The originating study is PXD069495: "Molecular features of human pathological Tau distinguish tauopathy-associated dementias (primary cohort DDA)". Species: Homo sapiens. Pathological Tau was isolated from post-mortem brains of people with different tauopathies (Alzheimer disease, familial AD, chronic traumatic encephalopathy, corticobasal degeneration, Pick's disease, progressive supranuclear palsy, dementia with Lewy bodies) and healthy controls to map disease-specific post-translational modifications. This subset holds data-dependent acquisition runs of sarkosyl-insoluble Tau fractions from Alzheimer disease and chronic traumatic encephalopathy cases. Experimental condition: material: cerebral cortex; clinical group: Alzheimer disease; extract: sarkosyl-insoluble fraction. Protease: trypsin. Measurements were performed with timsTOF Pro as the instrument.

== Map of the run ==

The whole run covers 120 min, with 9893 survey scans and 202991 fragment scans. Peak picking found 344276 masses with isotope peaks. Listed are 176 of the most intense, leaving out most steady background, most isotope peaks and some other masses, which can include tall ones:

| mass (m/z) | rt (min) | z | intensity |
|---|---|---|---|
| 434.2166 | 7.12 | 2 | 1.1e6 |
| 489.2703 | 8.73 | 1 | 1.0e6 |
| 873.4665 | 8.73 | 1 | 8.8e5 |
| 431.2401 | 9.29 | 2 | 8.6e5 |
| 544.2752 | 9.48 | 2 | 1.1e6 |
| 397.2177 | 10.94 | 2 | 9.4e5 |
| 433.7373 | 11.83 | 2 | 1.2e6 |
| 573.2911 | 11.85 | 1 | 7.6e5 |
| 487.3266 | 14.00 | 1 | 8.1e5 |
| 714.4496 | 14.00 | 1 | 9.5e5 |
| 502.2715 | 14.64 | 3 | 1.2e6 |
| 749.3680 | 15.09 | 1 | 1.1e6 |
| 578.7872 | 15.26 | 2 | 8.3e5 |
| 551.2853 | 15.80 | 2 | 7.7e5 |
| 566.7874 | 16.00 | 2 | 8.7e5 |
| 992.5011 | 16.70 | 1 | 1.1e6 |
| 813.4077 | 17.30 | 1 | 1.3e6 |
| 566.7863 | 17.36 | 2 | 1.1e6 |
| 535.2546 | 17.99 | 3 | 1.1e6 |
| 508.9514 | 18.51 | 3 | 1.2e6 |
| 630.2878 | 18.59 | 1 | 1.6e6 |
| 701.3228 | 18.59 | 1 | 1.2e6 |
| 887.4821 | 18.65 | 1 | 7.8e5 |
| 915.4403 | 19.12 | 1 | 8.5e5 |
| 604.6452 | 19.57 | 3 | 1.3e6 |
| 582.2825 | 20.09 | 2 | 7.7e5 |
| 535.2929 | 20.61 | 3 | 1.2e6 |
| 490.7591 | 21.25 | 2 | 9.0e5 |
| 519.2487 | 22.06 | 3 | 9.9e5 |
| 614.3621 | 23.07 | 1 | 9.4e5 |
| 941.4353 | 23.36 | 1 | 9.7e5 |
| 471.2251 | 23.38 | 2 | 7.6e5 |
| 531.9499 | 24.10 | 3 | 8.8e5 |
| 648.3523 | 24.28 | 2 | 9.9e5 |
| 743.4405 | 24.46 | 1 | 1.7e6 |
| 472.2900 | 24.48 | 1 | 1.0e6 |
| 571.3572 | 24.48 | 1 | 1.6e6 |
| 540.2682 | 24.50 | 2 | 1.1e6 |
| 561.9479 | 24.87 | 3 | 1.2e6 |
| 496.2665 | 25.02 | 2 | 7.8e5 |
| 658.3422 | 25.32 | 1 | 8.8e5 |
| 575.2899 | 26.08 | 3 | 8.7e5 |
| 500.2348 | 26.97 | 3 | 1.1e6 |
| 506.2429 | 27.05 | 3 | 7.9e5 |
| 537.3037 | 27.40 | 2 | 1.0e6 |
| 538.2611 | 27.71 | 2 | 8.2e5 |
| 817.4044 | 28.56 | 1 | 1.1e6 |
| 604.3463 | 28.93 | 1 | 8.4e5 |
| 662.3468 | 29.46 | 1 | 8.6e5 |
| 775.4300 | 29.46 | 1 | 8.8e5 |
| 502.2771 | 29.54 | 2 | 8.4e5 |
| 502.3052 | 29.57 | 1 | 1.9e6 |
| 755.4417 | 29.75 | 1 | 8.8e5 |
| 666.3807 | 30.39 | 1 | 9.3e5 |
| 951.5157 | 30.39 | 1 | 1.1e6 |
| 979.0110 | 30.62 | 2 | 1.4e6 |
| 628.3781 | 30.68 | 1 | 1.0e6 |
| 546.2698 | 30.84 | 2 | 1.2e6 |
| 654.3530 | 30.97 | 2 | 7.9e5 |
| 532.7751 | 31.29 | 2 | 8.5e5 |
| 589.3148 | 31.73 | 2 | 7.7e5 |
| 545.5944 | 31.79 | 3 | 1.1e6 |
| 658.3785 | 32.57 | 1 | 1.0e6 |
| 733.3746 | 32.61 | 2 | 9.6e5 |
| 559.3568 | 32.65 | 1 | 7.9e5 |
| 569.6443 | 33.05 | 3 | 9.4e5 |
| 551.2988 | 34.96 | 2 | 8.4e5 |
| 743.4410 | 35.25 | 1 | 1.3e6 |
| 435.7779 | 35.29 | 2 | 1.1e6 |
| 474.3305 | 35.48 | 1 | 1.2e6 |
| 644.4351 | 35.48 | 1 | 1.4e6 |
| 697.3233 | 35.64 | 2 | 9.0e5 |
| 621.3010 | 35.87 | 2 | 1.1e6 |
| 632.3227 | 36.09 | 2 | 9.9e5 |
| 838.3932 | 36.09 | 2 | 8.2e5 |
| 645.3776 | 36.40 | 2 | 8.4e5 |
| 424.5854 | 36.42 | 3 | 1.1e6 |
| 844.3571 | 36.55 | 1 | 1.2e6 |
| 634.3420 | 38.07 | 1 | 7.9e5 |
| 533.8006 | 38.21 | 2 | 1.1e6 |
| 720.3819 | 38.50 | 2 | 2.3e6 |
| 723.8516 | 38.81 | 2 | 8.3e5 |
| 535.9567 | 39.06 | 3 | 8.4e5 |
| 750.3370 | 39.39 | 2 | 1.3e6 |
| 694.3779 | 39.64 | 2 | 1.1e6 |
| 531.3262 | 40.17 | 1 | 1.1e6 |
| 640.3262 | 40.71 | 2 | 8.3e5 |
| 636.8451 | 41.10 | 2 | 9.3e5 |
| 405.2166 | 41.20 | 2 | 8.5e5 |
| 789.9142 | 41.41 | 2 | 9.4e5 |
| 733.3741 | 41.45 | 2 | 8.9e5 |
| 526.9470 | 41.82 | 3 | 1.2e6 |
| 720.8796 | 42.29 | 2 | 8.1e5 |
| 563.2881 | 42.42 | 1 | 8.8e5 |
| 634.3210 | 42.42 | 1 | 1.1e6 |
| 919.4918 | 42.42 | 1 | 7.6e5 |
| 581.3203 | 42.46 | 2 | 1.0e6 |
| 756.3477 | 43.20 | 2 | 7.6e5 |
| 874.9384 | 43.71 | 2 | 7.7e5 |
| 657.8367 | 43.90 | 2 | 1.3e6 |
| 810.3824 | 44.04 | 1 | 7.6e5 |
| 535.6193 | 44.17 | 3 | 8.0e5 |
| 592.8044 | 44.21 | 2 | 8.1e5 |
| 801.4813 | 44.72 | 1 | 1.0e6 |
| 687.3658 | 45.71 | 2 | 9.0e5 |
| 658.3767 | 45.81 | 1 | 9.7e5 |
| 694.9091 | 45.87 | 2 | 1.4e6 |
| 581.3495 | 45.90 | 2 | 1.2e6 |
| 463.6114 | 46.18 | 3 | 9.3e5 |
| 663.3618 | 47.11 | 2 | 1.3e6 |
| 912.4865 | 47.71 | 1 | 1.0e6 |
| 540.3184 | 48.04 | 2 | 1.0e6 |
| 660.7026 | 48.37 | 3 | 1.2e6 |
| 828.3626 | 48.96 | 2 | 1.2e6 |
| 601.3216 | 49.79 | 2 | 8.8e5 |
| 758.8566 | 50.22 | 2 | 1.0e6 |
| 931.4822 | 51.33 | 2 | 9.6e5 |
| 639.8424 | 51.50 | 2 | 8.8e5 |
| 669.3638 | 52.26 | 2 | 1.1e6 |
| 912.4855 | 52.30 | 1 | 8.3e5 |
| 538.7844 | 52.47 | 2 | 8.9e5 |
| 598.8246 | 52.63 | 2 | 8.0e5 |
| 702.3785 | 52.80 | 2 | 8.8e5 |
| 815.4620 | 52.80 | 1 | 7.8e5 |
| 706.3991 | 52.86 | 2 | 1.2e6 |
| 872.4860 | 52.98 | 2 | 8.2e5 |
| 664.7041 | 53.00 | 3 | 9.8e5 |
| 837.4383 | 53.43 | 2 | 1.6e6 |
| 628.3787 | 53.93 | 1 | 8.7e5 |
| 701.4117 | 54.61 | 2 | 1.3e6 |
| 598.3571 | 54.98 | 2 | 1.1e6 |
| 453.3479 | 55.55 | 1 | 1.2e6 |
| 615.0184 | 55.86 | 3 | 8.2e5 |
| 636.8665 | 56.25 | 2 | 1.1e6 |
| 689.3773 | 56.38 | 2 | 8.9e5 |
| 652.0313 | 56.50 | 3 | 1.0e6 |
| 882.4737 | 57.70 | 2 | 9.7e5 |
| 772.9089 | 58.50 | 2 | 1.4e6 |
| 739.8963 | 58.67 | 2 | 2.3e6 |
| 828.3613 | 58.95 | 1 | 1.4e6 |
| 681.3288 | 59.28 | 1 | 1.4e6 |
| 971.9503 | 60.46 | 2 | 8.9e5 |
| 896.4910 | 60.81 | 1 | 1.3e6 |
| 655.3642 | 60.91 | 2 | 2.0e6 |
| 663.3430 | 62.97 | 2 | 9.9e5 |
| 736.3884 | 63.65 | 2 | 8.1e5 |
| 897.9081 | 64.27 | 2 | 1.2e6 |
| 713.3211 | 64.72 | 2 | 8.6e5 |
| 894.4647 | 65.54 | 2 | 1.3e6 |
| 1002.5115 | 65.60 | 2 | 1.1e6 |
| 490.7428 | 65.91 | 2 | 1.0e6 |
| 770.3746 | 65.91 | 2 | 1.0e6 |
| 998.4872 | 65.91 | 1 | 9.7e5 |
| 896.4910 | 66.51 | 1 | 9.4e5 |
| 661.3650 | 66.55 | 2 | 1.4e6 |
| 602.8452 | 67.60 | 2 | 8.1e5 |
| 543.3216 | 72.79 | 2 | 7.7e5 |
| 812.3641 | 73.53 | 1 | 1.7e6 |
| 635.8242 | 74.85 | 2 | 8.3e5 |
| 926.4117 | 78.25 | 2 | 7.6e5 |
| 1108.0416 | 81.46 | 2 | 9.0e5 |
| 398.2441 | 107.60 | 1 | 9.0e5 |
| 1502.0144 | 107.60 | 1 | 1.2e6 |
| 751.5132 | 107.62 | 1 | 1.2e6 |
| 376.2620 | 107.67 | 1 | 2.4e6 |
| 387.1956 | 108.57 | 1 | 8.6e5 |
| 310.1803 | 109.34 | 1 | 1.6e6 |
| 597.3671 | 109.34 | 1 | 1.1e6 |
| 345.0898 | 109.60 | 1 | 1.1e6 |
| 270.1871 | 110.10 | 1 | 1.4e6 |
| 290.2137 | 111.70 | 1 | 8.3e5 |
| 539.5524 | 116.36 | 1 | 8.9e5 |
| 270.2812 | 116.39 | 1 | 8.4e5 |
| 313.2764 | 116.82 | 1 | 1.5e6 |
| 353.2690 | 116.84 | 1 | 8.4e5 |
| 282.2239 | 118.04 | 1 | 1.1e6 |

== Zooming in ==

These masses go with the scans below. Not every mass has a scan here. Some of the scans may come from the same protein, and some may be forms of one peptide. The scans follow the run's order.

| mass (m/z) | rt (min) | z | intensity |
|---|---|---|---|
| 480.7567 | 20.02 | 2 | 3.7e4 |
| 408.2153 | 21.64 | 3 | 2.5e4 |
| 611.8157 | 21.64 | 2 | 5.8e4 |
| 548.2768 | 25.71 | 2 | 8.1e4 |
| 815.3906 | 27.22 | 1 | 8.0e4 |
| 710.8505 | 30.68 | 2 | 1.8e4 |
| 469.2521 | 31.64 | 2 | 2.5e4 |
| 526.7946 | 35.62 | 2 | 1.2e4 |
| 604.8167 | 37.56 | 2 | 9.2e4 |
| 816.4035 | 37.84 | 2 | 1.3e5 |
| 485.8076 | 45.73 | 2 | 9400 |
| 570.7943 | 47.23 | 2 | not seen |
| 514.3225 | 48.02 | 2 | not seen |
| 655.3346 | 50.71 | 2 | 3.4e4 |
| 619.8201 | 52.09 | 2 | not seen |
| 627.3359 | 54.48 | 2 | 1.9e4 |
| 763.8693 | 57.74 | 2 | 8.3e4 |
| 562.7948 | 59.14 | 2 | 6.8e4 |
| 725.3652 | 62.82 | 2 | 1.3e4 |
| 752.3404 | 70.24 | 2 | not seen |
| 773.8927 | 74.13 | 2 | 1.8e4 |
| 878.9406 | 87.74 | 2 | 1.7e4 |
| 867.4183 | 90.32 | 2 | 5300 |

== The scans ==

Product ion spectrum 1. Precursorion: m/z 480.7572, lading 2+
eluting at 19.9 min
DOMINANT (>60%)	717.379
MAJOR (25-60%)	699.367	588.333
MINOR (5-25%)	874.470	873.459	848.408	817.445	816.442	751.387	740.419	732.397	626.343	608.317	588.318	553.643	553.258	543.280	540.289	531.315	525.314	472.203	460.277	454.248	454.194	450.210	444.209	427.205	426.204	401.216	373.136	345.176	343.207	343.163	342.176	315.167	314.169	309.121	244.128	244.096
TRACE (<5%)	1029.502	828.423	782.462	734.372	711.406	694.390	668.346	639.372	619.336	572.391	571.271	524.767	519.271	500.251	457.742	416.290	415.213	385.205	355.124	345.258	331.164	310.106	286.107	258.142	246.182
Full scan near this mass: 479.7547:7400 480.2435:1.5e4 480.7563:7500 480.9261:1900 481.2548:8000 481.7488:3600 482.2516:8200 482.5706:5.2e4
Peak labels: y7 = 717.379, y6 = 588.333, y7-18 = 699.367, int(EGAD) = 373.136, int(GVEG) = 343.163, y4 = 460.277, y5 = 531.315, y9 = 873.459, y8 = 816.442, b3 = 244.128, int(DVV) = 314.169, y2 = 246.182, int(ADVV) = 385.205
Proposed peptides:
#1 SGVEGADVVK: secure
Protein: Hexokinase-1 (HK1, P19367)

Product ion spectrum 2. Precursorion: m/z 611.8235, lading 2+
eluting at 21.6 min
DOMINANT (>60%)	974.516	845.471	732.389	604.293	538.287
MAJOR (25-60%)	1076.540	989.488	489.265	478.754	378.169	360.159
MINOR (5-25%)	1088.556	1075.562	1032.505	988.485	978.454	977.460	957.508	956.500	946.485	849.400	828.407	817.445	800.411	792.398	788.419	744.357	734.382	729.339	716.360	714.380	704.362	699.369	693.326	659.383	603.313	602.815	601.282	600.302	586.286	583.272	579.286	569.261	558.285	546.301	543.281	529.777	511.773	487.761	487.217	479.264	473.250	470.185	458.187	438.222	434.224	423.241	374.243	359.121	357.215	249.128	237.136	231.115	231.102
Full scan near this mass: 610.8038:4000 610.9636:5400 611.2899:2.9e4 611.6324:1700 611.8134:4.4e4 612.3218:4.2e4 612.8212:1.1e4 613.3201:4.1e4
Peak labels: y6 = 732.389, y7 = 845.471, y8 = 974.516, y9^2+ = 538.287, y5 = 604.293, y4 = 489.265, b3 = 378.169, b3-18 = 360.159, y8-18^2+ = 478.754, b9 = 1076.540, b7 = 849.400, precursor-17^2+ = 603.313, precursor-18^2+ = 602.815, b6 = 734.382, b2-18 = 231.115, y9 = 1075.562, y3-17 = 357.215, y5-18 = 586.286, b8 = 977.460, y8^2+ = 487.761, b6-18 = 716.360, y3 = 374.243, int(DDQ) = 359.121, y8-18 M+1 = 957.508, int(KDDQ) = 487.217, y8-18 = 956.500, y6-18 = 714.380, int(DDQV) = 458.187, y7^2+ = 423.241, y9-17^2+ = 529.777
Proposed peptides:
#1 FTELKDDQVK: secure
Protein: Hexokinase-1 (HK1, P19367)

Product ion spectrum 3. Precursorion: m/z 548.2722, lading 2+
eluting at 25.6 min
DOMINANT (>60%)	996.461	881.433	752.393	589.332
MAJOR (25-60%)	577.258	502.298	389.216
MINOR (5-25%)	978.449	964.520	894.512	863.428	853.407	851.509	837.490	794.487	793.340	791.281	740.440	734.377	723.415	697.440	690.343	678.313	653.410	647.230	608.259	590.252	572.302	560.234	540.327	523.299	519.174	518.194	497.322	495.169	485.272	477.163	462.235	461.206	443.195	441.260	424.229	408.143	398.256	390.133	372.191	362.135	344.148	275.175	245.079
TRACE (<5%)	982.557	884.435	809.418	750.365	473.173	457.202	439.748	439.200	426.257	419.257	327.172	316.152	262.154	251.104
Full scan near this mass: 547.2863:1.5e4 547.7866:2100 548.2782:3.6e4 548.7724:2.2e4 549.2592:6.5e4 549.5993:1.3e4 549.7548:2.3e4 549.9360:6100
Peak labels: y9 = 996.461, y6 = 589.332, y7 = 752.393, y8 = 881.433, y4 = 389.216, y5 = 502.298, b3 = 344.148, y8-18 = 863.428, int(DEY) = 408.143, y9-18 = 978.449, y4-17 = 372.191, y5-17 = 485.272, y6-17 = 572.302, int(DEYS) = 495.169, int(DEY-18) = 390.133, int(DE) = 245.079, y3 = 275.175, y7-18 = 734.377, a3 = 316.152, int(YS) = 251.104
Proposed peptides:
#1 VDEYSLNAGK: secure
Protein: Hexokinase-1 (HK1, P19367)

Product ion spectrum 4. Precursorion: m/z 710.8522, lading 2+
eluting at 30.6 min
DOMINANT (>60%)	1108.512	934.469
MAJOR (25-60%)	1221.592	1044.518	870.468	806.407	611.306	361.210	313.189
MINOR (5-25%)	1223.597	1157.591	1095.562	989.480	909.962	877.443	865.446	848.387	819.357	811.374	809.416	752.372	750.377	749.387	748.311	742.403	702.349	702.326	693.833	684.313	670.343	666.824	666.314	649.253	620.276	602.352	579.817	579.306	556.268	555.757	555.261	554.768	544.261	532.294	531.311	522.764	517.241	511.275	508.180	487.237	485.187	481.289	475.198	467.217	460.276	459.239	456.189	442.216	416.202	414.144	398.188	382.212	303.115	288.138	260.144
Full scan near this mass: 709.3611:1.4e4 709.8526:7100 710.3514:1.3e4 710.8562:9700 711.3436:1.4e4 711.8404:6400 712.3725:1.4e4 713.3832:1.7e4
Peak labels: y10 = 934.469, y11 = 1108.512, y8 = 806.407, y12^2+ = 611.306, y12 = 1221.592, b3 = 313.189, y10-64 = 870.468, y11-64 = 1044.518, y3 = 361.210, y9 = 877.443, y4 = 460.276, a4 = 459.239, int(LC[Propionamide]) = 288.138, int(LC[Propionamide]-28) = 260.144, int(C[Propionamide]GA) = 303.115, y7 = 749.387, y5 = 531.311, y6 = 602.352, y12-64^2+ = 579.306, b4 = 487.237, y11-64^2+ = 522.764, y13-17^2+ = 666.824, b8 = 819.357, b5 = 544.261, y11^2+ = 554.768, b12-64 = 1095.562, precursor-17^2+ = 702.326, y13-18^2+ = 666.314
Proposed peptides:
#1 AQLC[Propionamide]GAGM[Oxidation]AAVVDK: secure
Protein: Hexokinase-1 (HK1, P19367)

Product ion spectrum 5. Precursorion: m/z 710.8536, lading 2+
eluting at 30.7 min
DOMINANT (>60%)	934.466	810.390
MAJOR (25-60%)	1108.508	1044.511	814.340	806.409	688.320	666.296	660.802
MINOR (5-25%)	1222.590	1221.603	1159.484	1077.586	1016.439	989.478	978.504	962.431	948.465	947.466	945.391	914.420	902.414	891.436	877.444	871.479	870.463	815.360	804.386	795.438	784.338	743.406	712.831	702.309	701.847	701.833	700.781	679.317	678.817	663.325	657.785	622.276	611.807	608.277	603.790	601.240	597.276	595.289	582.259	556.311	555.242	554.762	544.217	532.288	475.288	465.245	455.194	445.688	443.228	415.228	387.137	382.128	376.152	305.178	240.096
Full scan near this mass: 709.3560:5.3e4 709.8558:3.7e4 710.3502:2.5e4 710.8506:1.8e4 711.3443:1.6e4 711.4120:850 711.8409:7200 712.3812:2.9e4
Same precursor as scan 4 and at about the same time. Shared peaks include scan 4's y8, y9, y10, y11, y11^2+ and y12.
Peak labels: y10 = 934.466, y11 = 1108.508, y8 = 806.409, y11-64 = 1044.511, b6-18 = 597.276, y10-64 = 870.463, y11^2+ = 554.762, precursor-18^2+ = 701.847, y9 = 877.444, y12 = 1221.603
Proposed peptides:
#1 AQLC[Propionamide]GAGM[Oxidation]AAVVDK: probable
Protein: Hexokinase-1 (HK1, P19367)

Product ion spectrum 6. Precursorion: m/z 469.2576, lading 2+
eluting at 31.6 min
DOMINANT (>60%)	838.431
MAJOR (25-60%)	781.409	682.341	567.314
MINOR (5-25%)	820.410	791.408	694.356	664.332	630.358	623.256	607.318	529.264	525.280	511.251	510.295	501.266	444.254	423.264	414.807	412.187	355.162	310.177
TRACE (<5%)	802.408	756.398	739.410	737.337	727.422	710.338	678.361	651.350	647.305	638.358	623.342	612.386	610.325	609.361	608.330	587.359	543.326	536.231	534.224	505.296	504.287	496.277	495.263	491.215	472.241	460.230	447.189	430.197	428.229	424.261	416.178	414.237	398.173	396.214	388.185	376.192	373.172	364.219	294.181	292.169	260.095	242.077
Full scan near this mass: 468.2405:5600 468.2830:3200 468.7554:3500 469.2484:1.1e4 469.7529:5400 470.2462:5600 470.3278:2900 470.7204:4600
Peak labels: y8 = 838.431, y6 = 682.341, y5 = 567.314, y7 = 781.409, y2 = 310.177, y4 = 510.295, y3 = 423.264, y6-18 = 664.332, int(DGSL) = 373.172, b7-18 = 610.325
Proposed peptides:
#1 VGVDGSLYK: secure
Protein: Hexokinase-1 (HK1, P19367)

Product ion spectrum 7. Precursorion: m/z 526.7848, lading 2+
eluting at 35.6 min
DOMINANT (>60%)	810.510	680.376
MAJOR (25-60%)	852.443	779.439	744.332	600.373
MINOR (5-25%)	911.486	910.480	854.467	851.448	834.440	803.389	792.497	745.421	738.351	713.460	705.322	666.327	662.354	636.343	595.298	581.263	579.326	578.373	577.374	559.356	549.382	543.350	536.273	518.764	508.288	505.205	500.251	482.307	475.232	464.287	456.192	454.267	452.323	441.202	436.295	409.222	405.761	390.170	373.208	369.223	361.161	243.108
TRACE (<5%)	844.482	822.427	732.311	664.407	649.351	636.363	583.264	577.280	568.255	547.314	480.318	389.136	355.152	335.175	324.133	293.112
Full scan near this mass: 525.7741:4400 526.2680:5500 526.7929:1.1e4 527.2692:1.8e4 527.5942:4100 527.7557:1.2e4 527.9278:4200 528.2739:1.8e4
Peak labels: y6 = 680.376, y7 = 779.439, y5 = 579.326, y4 = 508.288, y3 = 409.222, y8 M+1 = 911.486, y6-18 = 662.354, y8 = 910.480
Proposed peptides:
#1 AAMVTAVAYR: secure
Protein: Hexokinase-1 (HK1, P19367) (or a close relative)

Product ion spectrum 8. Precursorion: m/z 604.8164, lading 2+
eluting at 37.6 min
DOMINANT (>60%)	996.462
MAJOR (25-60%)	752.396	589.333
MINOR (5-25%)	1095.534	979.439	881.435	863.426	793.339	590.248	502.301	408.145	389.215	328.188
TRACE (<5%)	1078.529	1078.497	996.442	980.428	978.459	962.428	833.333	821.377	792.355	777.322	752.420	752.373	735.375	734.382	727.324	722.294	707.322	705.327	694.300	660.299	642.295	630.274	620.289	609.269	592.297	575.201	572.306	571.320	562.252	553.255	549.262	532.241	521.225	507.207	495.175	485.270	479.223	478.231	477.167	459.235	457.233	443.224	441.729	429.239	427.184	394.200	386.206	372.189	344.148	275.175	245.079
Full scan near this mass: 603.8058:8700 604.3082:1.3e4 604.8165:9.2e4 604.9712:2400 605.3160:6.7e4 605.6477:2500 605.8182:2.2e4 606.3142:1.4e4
Compared with scan 3, the neutral mass is about 113.09 Da heavier. The peaks in common include that scan's y3, y4, y5, y6, y7, y8 and y9. Shifted by that mass: that scan's b3 to 457.233 (b4 here).
Peak labels: y9 = 996.462, y7 = 752.396, y6 = 589.333, y8 = 881.435, y10 = 1095.534, y4 = 389.215, y5 = 502.301, b3 = 328.188, y9-17 = 979.439, y8-18 = 863.426, int(DEY) = 408.145, y9-18 = 978.459, y7-17 = 735.375, y3 = 275.175, int(SLNA) = 386.206, a4 = 429.239, int(VDE) = 344.148, y4-17 = 372.189, int(DEYS) = 495.175, b6 = 707.322, int(DE) = 245.079, b4 = 457.233, y6-17 = 572.306, b5 = 620.289, y5-17 = 485.270, y7-18 = 734.382, a5 = 592.297, y6-18 = 571.320, int(VDEY) = 507.207, y10-17 = 1078.497, int(YSLN) = 478.231
Proposed peptides:
#1 LVDEYSLNAGK: secure
Protein: Hexokinase-1 (HK1, P19367)

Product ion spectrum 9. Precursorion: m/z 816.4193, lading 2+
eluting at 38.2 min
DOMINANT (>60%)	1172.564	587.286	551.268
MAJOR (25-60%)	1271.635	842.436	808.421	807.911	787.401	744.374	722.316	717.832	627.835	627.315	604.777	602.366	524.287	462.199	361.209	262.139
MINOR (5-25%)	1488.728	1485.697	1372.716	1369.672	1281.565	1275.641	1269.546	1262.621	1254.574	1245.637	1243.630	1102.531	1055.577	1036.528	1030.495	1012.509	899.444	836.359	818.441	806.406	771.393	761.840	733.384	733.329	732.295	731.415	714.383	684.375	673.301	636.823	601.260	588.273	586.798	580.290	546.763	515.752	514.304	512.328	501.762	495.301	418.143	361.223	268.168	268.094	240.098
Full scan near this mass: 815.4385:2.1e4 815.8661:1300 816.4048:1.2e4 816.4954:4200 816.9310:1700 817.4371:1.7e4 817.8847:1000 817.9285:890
Peak labels: b11^2+ = 551.268, b12 = 1172.564, y2 = 262.139, b8 = 842.436, b13 = 1271.635, precursor-17^2+ = 807.911, y3 = 361.209, b13-18^2+ = 627.315, b10^2+ = 515.752, b10 = 1030.495, b12^2+ = 586.798, y11^2+ = 546.763, b7 = 771.393, y7 = 733.384, b9 = 899.444, b6 = 714.383
Proposed peptides:
#1 RAAQLC[Propionamide]GAGMAAVVDK: secure
Protein: Hexokinase-1 (HK1, P19367)

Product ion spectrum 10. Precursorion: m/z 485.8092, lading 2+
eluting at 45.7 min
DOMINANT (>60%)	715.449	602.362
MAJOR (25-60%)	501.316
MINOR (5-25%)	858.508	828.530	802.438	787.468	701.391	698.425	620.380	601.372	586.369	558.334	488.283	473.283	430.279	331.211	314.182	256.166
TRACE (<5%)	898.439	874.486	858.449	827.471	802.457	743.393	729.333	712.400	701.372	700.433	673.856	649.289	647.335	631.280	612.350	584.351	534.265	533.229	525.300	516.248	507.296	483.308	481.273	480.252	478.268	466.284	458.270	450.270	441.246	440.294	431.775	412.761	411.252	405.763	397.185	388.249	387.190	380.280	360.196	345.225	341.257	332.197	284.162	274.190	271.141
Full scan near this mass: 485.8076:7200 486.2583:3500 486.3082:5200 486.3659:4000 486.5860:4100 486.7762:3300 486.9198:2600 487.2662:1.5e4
Peak labels: y6 = 602.362, y7 = 715.449, y5 = 501.316, y7-17 = 698.425, y4 = 430.279, b3 = 256.166, y8 = 828.530, y3-17 = 314.182, y3 = 331.211, y8-18^2+ = 405.763, y6-18 = 584.351, y2 = 274.190
Proposed peptides:
#1 AALITAVGVR: secure
Protein: Hexokinase-1 (HK1, P19367)

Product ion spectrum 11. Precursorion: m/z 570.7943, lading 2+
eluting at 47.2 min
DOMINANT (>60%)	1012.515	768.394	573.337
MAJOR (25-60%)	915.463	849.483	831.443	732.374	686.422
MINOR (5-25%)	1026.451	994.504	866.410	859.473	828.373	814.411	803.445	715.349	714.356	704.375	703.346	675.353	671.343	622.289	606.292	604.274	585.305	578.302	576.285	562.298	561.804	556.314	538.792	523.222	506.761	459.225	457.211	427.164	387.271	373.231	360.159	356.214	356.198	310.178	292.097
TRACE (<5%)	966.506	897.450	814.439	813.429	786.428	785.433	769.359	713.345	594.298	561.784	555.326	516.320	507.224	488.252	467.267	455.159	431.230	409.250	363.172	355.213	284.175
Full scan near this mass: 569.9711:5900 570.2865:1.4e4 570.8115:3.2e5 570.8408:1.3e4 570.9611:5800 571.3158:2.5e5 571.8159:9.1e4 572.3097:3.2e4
Peak labels: y5 = 573.337, y7 = 849.483, y6 = 686.422, y5-17 = 556.314, b3 = 292.097, y3 = 387.271, a4 = 427.164, precursor-64^2+ = 538.792, precursor-18^2+ = 561.784, y4 = 516.320, y5-18 = 555.326, b4 = 455.159
Proposed peptides:
#1 SGM[Oxidation]YLGELVR: uncertain
#2 SGM[Oxidation]YLGEIVR: uncertain
Protein: Hexokinase-1 (HK1, P19367) (or a close relative)

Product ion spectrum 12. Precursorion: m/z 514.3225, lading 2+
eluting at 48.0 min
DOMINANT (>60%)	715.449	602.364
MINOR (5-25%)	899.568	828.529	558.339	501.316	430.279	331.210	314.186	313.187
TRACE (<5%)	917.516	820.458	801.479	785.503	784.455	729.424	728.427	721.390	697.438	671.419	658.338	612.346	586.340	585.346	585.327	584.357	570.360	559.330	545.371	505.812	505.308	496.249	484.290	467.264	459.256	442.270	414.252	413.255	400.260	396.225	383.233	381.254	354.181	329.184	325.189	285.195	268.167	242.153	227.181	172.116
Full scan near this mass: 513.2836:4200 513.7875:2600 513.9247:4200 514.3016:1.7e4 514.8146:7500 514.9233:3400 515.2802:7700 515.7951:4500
Against scan 10, this peptide measures about 57.03 Da heavier. Shared peaks include scan 10's y3, y4, y5, y6, y7 and y8. Shifted by that mass: that scan's b3 to 313.187 (b4 here).
Peak labels: y6 = 602.364, y7 = 715.449, y8 = 828.529, y5 = 501.316, y4 = 430.279, y9 = 899.568, b4 = 313.187, y3 = 331.210, y3-17 = 314.186, a4 = 285.195, y6-18 = 584.357, y4-17 = 413.255, int(TAVG) = 329.184, y5-17 = 484.290, precursor-18^2+ M+1 = 505.812, precursor-18^2+ = 505.308
Proposed peptides:
#1 GAALITAVGVR: secure
Protein: Hexokinase-1 (HK1, P19367)

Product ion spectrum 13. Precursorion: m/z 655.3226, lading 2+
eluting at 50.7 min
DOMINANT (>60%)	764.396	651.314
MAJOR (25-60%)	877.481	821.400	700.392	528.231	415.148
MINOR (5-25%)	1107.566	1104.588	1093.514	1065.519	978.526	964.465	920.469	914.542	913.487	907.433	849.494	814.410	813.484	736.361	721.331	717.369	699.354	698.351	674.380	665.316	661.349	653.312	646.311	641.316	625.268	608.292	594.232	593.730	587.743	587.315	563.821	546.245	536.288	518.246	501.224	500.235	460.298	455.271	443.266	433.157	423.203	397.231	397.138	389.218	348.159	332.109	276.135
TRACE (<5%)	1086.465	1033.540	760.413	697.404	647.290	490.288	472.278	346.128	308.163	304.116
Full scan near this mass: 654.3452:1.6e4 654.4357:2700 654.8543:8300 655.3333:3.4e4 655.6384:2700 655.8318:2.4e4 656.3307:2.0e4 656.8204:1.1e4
Peak labels: y6 = 764.396, y5 = 651.314, b5-18 = 528.231, y7 = 877.481, b4-18 = 415.148, b4 = 433.157, y5-64 = 587.315, y8 = 978.526, y4 = 536.288, b3 = 332.109, a5 = 518.246, b5 = 546.245, y7-64 = 813.484, y3 = 423.203, precursor-18^2+ = 646.311, b6-18 = 641.316, y9 = 1107.566, int(DET) = 346.128, a3 = 304.116
Proposed peptides:
#1 SDETLIDIM[Oxidation]TR: secure
Protein: Hexokinase-1 (HK1, P19367)

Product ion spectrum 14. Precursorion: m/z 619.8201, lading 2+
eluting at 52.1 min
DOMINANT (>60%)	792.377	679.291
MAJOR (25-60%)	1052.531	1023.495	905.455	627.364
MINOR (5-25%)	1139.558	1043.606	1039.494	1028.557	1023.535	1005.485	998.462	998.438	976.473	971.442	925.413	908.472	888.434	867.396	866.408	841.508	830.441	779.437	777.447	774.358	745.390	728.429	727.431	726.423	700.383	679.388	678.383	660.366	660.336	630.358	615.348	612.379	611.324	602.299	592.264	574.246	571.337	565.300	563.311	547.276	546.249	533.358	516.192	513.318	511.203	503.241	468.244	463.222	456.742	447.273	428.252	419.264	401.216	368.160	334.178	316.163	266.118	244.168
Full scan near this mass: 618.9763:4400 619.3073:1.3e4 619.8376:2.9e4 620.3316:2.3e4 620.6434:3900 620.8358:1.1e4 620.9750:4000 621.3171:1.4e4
Peak labels: y8 = 792.377, y7 = 679.291, y9 = 905.455, y10 = 1052.531, y6 = 592.264, y11 = 1139.558, y8-18 = 774.358, b3-18 = 316.163, y9-17 = 888.434, y5 = 463.222, y6-18 = 574.246, b3 = 334.178
Proposed peptides:
#1 VSFLLSEDGSGK: secure
Protein: Hexokinase-1 (HK1, P19367)

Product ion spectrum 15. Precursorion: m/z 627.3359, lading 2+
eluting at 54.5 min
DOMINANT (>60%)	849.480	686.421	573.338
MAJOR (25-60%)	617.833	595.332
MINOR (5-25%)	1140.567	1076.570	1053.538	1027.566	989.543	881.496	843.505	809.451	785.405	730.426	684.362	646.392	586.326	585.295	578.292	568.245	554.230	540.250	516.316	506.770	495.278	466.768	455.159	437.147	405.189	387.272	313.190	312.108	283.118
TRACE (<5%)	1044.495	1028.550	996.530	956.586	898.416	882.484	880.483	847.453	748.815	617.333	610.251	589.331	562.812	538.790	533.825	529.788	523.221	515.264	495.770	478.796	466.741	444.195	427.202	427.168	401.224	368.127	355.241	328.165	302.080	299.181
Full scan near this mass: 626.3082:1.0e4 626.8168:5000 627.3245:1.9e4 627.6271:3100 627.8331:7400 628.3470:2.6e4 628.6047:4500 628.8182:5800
Peak labels: y5 = 573.338, y6 = 686.421, y7 = 849.480, precursor-64^2+ = 595.332, y10 = 1140.567, y9-64 = 989.543, y10-64 = 1076.570, y9 = 1053.538, y4 = 516.316, b5 = 568.245, int(SGM[Oxidation]Y) = 455.159, a5 = 540.250, y3 = 387.272, int(GM[Oxidation]Y) = 368.127, y8 = 996.530, b6-64 = 617.333
Proposed peptides:
#1 ISGM[Oxidation]YLGEIVR: secure
Protein: Hexokinase-1 (HK1, P19367) (or a close relative)

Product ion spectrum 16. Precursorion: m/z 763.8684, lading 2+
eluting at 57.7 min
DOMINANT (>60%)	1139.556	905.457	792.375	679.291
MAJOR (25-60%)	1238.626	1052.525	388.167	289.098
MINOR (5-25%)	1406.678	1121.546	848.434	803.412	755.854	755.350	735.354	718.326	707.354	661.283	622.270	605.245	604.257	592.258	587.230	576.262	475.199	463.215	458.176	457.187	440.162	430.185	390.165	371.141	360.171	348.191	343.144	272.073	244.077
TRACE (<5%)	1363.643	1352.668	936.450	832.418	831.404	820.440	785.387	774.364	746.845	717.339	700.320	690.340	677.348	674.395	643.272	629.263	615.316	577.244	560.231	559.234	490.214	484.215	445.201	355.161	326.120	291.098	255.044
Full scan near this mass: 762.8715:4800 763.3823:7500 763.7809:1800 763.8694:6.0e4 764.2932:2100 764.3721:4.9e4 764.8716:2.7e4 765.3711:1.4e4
Compared with scan 14, this peptide measures about 288.10 Da heavier. Recurring here: that scan's y5, y6, y7, y8, y9, y10 and y11. Shifted by that mass: scan 14's b3 to 622.270 (b5 here).
Peak labels: y7 = 679.291, y11 = 1139.556, y8 = 792.375, y9 = 905.457, b3 = 388.167, y10 = 1052.525, b2 = 289.098, y12 = 1238.626, y6 = 592.258, y5 = 463.215, b4-17 = 458.176, precursor-17^2+ M+1 = 755.854, b4-18 = 457.187, b4 = 475.199, y4 = 348.191, b6 = 735.354, a3 = 360.171, precursor-17^2+ = 755.350, b6-17 = 718.326, b5-18 = 604.257, b5-17 = 605.245, y7-18 = 661.283, a6 = 707.354, b2-17 = 272.073, b7 = 848.434, b3-17 = 371.141, b5 = 622.270, y11-18 = 1121.546, y13 = 1352.668, y8-18 = 774.364, b6-18 = 717.339, y5-18 = 445.201, b7-17 = 831.404, a7 = 820.440
Proposed peptides:
#1 C[Propionamide]NVSFLLSEDGSGK: secure
Protein: Hexokinase-1 (HK1, P19367)

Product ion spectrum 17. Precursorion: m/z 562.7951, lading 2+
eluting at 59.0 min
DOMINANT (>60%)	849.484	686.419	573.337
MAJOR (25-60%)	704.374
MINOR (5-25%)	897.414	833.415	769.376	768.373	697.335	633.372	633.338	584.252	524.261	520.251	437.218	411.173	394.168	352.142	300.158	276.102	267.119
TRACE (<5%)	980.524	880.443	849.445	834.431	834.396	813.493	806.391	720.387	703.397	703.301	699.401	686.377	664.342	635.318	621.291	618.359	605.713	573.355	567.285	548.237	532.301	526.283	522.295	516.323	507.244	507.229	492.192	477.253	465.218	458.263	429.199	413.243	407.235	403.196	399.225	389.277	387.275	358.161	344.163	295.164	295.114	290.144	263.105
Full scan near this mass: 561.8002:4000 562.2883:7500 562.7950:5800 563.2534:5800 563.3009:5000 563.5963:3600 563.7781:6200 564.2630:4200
Peak labels: y6 = 686.419, y5 = 573.337, y7 = 849.484, b3 = 276.102, int(LGE) = 300.158, int(GELV) = 399.225, int(LGEL) = 413.243, int(GMYL) = 465.218, y8 = 980.524, y3 = 387.275
Proposed peptides:
#1 SGMYLGELVR: uncertain
#2 SGMYLGEIVR: uncertain
Protein: Hexokinase-1 (HK1, P19367) (or a close relative)

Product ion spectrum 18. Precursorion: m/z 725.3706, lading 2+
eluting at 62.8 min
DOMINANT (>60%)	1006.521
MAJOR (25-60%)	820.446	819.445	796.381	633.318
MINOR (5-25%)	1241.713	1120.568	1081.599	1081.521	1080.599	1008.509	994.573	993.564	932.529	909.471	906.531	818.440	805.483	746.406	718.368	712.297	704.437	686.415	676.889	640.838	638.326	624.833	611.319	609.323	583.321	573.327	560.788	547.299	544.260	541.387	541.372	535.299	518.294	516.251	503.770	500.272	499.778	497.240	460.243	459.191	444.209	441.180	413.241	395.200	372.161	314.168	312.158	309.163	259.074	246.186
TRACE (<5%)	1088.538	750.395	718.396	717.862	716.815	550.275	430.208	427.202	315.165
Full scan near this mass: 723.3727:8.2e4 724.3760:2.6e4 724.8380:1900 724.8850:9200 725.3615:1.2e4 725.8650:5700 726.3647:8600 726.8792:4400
Peak labels: y8 = 1006.521, y6 = 796.381, y5 = 633.318, y9 = 1120.568, y8^2+ = 503.770, y4 = 518.294, y7 = 909.471, b3-18 = 312.158, b4 = 444.209, y9^2+ = 560.788
Proposed peptides:
#1 DTINPLYDETLR: secure
Protein: Synaptotagmin-like protein 4 (SYTL4, Q96C24)

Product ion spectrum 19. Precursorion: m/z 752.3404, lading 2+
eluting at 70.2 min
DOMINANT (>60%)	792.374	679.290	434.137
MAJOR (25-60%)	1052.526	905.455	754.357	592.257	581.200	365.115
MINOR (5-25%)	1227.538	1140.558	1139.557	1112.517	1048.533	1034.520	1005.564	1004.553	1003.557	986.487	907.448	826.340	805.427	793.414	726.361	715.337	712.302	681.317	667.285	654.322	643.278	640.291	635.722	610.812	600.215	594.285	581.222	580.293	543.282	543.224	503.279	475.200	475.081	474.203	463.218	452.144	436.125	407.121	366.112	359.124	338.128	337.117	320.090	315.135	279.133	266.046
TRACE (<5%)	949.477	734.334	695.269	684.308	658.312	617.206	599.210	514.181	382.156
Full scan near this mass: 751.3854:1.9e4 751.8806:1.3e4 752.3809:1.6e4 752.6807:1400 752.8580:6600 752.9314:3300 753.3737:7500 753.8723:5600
Relative to scan 16, this peptide measures about 23.06 Da lighter. Shared peaks include scan 16's y5, y6, y7, y8, y9, y10 and y11. Shifted by that mass: that scan's b2 to 266.046, b3 to 365.115, b4 to 452.144, b5 to 599.210, b6 to 712.302.
Peak labels: y7 = 679.290, b4-18 = 434.137, y8 = 792.374, y9 = 905.455, b5-18 = 581.200, y10 = 1052.526, y6 = 592.257, b3 = 365.115, b6 = 712.302, b4 = 452.144, a3 = 337.117, y11 M+1 = 1140.558, y5 = 463.218, y11 = 1139.557, b2 = 266.046, y10-18 = 1034.520, y12-18^2+ = 610.812, b5 = 599.210, b6-17 = 695.269
Proposed peptides:
#1 C[Trioxidation]NVSFLLSEDGSGK: probable
Protein: Hexokinase-1 (HK1, P19367)

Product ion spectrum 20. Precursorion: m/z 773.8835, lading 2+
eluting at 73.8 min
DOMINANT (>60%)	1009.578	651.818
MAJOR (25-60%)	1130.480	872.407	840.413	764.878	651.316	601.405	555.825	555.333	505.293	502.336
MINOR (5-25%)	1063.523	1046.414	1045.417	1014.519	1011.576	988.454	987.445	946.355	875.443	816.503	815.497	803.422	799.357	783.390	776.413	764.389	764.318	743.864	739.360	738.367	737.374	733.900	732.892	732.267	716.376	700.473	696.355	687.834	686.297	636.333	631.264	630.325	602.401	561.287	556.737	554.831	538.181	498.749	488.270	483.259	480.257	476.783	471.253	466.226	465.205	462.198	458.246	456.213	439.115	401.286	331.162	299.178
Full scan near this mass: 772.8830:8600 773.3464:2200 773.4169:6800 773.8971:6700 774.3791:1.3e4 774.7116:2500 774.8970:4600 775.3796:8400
Peak labels: y9 = 1009.578, y5 = 601.405, precursor-18^2+ = 764.878, y4 = 502.336, y9^2+ = 505.293, b5 = 538.181, y8^2+ = 476.783, y3 = 401.286, b9 = 946.355, y10^2+ = 554.831, y6 = 700.473, y11^2+ = 630.325, y12^2+ = 687.834, y7 = 815.497, b7 = 732.267, y13^2+ = 738.367, b10 M+1 = 1046.414, b4 = 439.115, b10 = 1045.417
Proposed peptides:
#1 ATDC[Trioxidation]VGHDVVTLLR: probable
Protein: Hexokinase-1 (HK1, P19367)

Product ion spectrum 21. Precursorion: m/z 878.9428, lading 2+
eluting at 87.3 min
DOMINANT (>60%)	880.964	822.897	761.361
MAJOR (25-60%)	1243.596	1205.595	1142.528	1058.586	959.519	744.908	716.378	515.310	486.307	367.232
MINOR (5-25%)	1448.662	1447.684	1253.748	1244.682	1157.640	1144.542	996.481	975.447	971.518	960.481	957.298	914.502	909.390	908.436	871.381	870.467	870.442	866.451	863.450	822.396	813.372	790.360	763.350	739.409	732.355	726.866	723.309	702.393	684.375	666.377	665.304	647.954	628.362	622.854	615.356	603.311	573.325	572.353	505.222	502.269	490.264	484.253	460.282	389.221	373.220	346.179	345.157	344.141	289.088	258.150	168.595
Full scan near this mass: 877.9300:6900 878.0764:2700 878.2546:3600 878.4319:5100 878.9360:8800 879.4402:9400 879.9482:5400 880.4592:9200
Peak labels: y6 = 761.361, y9 = 1142.528, y10 = 1243.596, b4 = 367.232, b6 = 615.356, y4 = 490.264, y7 = 908.436, y12 = 1447.684, y14^2+ = 822.396, int(PVGFT) = 502.269, precursor-17^2+ = 870.442
Proposed peptides:
#1 LPVGFTFSFPC[Propionamide]QQSK: secure
Protein: Hexokinase-1 (HK1, P19367)

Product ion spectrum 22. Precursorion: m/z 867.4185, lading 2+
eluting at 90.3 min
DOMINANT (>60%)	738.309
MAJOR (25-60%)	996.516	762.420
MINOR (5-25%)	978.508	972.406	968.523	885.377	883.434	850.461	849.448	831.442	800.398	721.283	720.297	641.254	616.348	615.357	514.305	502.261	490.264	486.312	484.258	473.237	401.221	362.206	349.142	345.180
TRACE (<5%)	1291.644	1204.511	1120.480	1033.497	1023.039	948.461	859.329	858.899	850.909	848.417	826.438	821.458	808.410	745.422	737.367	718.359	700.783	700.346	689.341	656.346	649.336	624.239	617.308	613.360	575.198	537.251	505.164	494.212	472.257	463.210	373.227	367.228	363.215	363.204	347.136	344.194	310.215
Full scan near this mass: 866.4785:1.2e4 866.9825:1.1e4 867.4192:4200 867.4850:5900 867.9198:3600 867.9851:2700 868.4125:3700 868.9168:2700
Relative to scan 21, the neutral mass is about 23.05 Da lighter. Recurring here: that scan's b4, b6 and y4. Shifted by that mass: scan 21's y6 to 738.309, y7 to 885.377.
Peak labels: y6 = 738.309, b9 = 996.516, b7 = 762.420, y3 = 362.206, b9-18 = 978.508, y4 = 490.264, y6-17 = 721.283, b6 = 615.357, y5 = 641.254, b8 = 849.448, y4-17 = 473.237, y3-17 = 345.180, b8-18 = 831.442, y7 = 885.377, b5 = 514.305, y8 = 972.406, y6-18 = 720.297, int(PVGF) = 401.221, a9 = 968.523, a5 = 486.312, y4-18 = 472.257, b3 = 310.215, int(PVGFTF) = 649.336, precursor-17^2+ = 858.899, a8 = 821.458, b4 = 367.228, y5-17 = 624.239, y3-18 = 344.194
Proposed peptides:
#1 LPVGFTFSFPC[Trioxidation]QQSK: probable
Protein: Hexokinase-1 (HK1, P19367)

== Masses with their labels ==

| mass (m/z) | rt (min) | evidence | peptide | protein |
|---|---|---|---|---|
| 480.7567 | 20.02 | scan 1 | SGVEGADVVK | HK1 |
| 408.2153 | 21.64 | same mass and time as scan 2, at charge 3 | FTELKDDQVK | HK1 |
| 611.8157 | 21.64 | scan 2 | FTELKDDQVK | HK1 |
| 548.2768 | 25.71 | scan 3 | VDEYSLNAGK | HK1 |
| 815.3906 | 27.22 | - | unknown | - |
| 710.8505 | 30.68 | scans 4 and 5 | AQLC[Propionamide]GAGM[Oxidation]AAVVDK | HK1 |
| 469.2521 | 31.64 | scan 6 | VGVDGSLYK | HK1 |
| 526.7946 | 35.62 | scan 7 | AAMVTAVAYR | HK1 (or a close relative) |
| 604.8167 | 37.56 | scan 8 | LVDEYSLNAGK | HK1 |
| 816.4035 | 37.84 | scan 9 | RAAQLC[Propionamide]GAGMAAVVDK | HK1 |
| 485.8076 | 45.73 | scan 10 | AALITAVGVR | HK1 |
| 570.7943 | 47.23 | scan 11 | SGM[Oxidation]YLGELVR (I or L uncertain) | HK1 (or a close relative) |
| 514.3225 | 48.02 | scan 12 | GAALITAVGVR | HK1 |
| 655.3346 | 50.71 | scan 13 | SDETLIDIM[Oxidation]TR | HK1 |
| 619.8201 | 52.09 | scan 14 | VSFLLSEDGSGK | HK1 |
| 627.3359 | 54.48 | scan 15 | ISGM[Oxidation]YLGEIVR | HK1 (or a close relative) |
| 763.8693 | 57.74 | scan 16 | C[Propionamide]NVSFLLSEDGSGK | HK1 |
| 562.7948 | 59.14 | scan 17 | SGMYLGELVR (I or L uncertain) | HK1 (or a close relative) |
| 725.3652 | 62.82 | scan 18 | DTINPLYDETLR | SYTL4 |
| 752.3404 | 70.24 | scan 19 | C[Trioxidation]NVSFLLSEDGSGK | HK1 |
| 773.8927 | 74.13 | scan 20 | ATDC[Trioxidation]VGHDVVTLLR | HK1 |
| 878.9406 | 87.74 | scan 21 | LPVGFTFSFPC[Propionamide]QQSK | HK1 |
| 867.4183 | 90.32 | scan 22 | LPVGFTFSFPC[Trioxidation]QQSK | HK1 |

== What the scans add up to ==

- Scans 1, 2, 3, 4, 5, 6, 7, 8, 9, 10, 11, 12, 13, 14, 15, 16, 17, 19, 20, 21 and 22: 17 peptides of Hexokinase-1 (HK1, P19367). These scans cover residues 11-20, 32-42, 148-162, 178-187, 298-307, 410-418, 453-462, 625-638, 728-738, 745-755, 829-844 and 886-910 of its 917 residues. 3 of the peptides could also come from a close relative.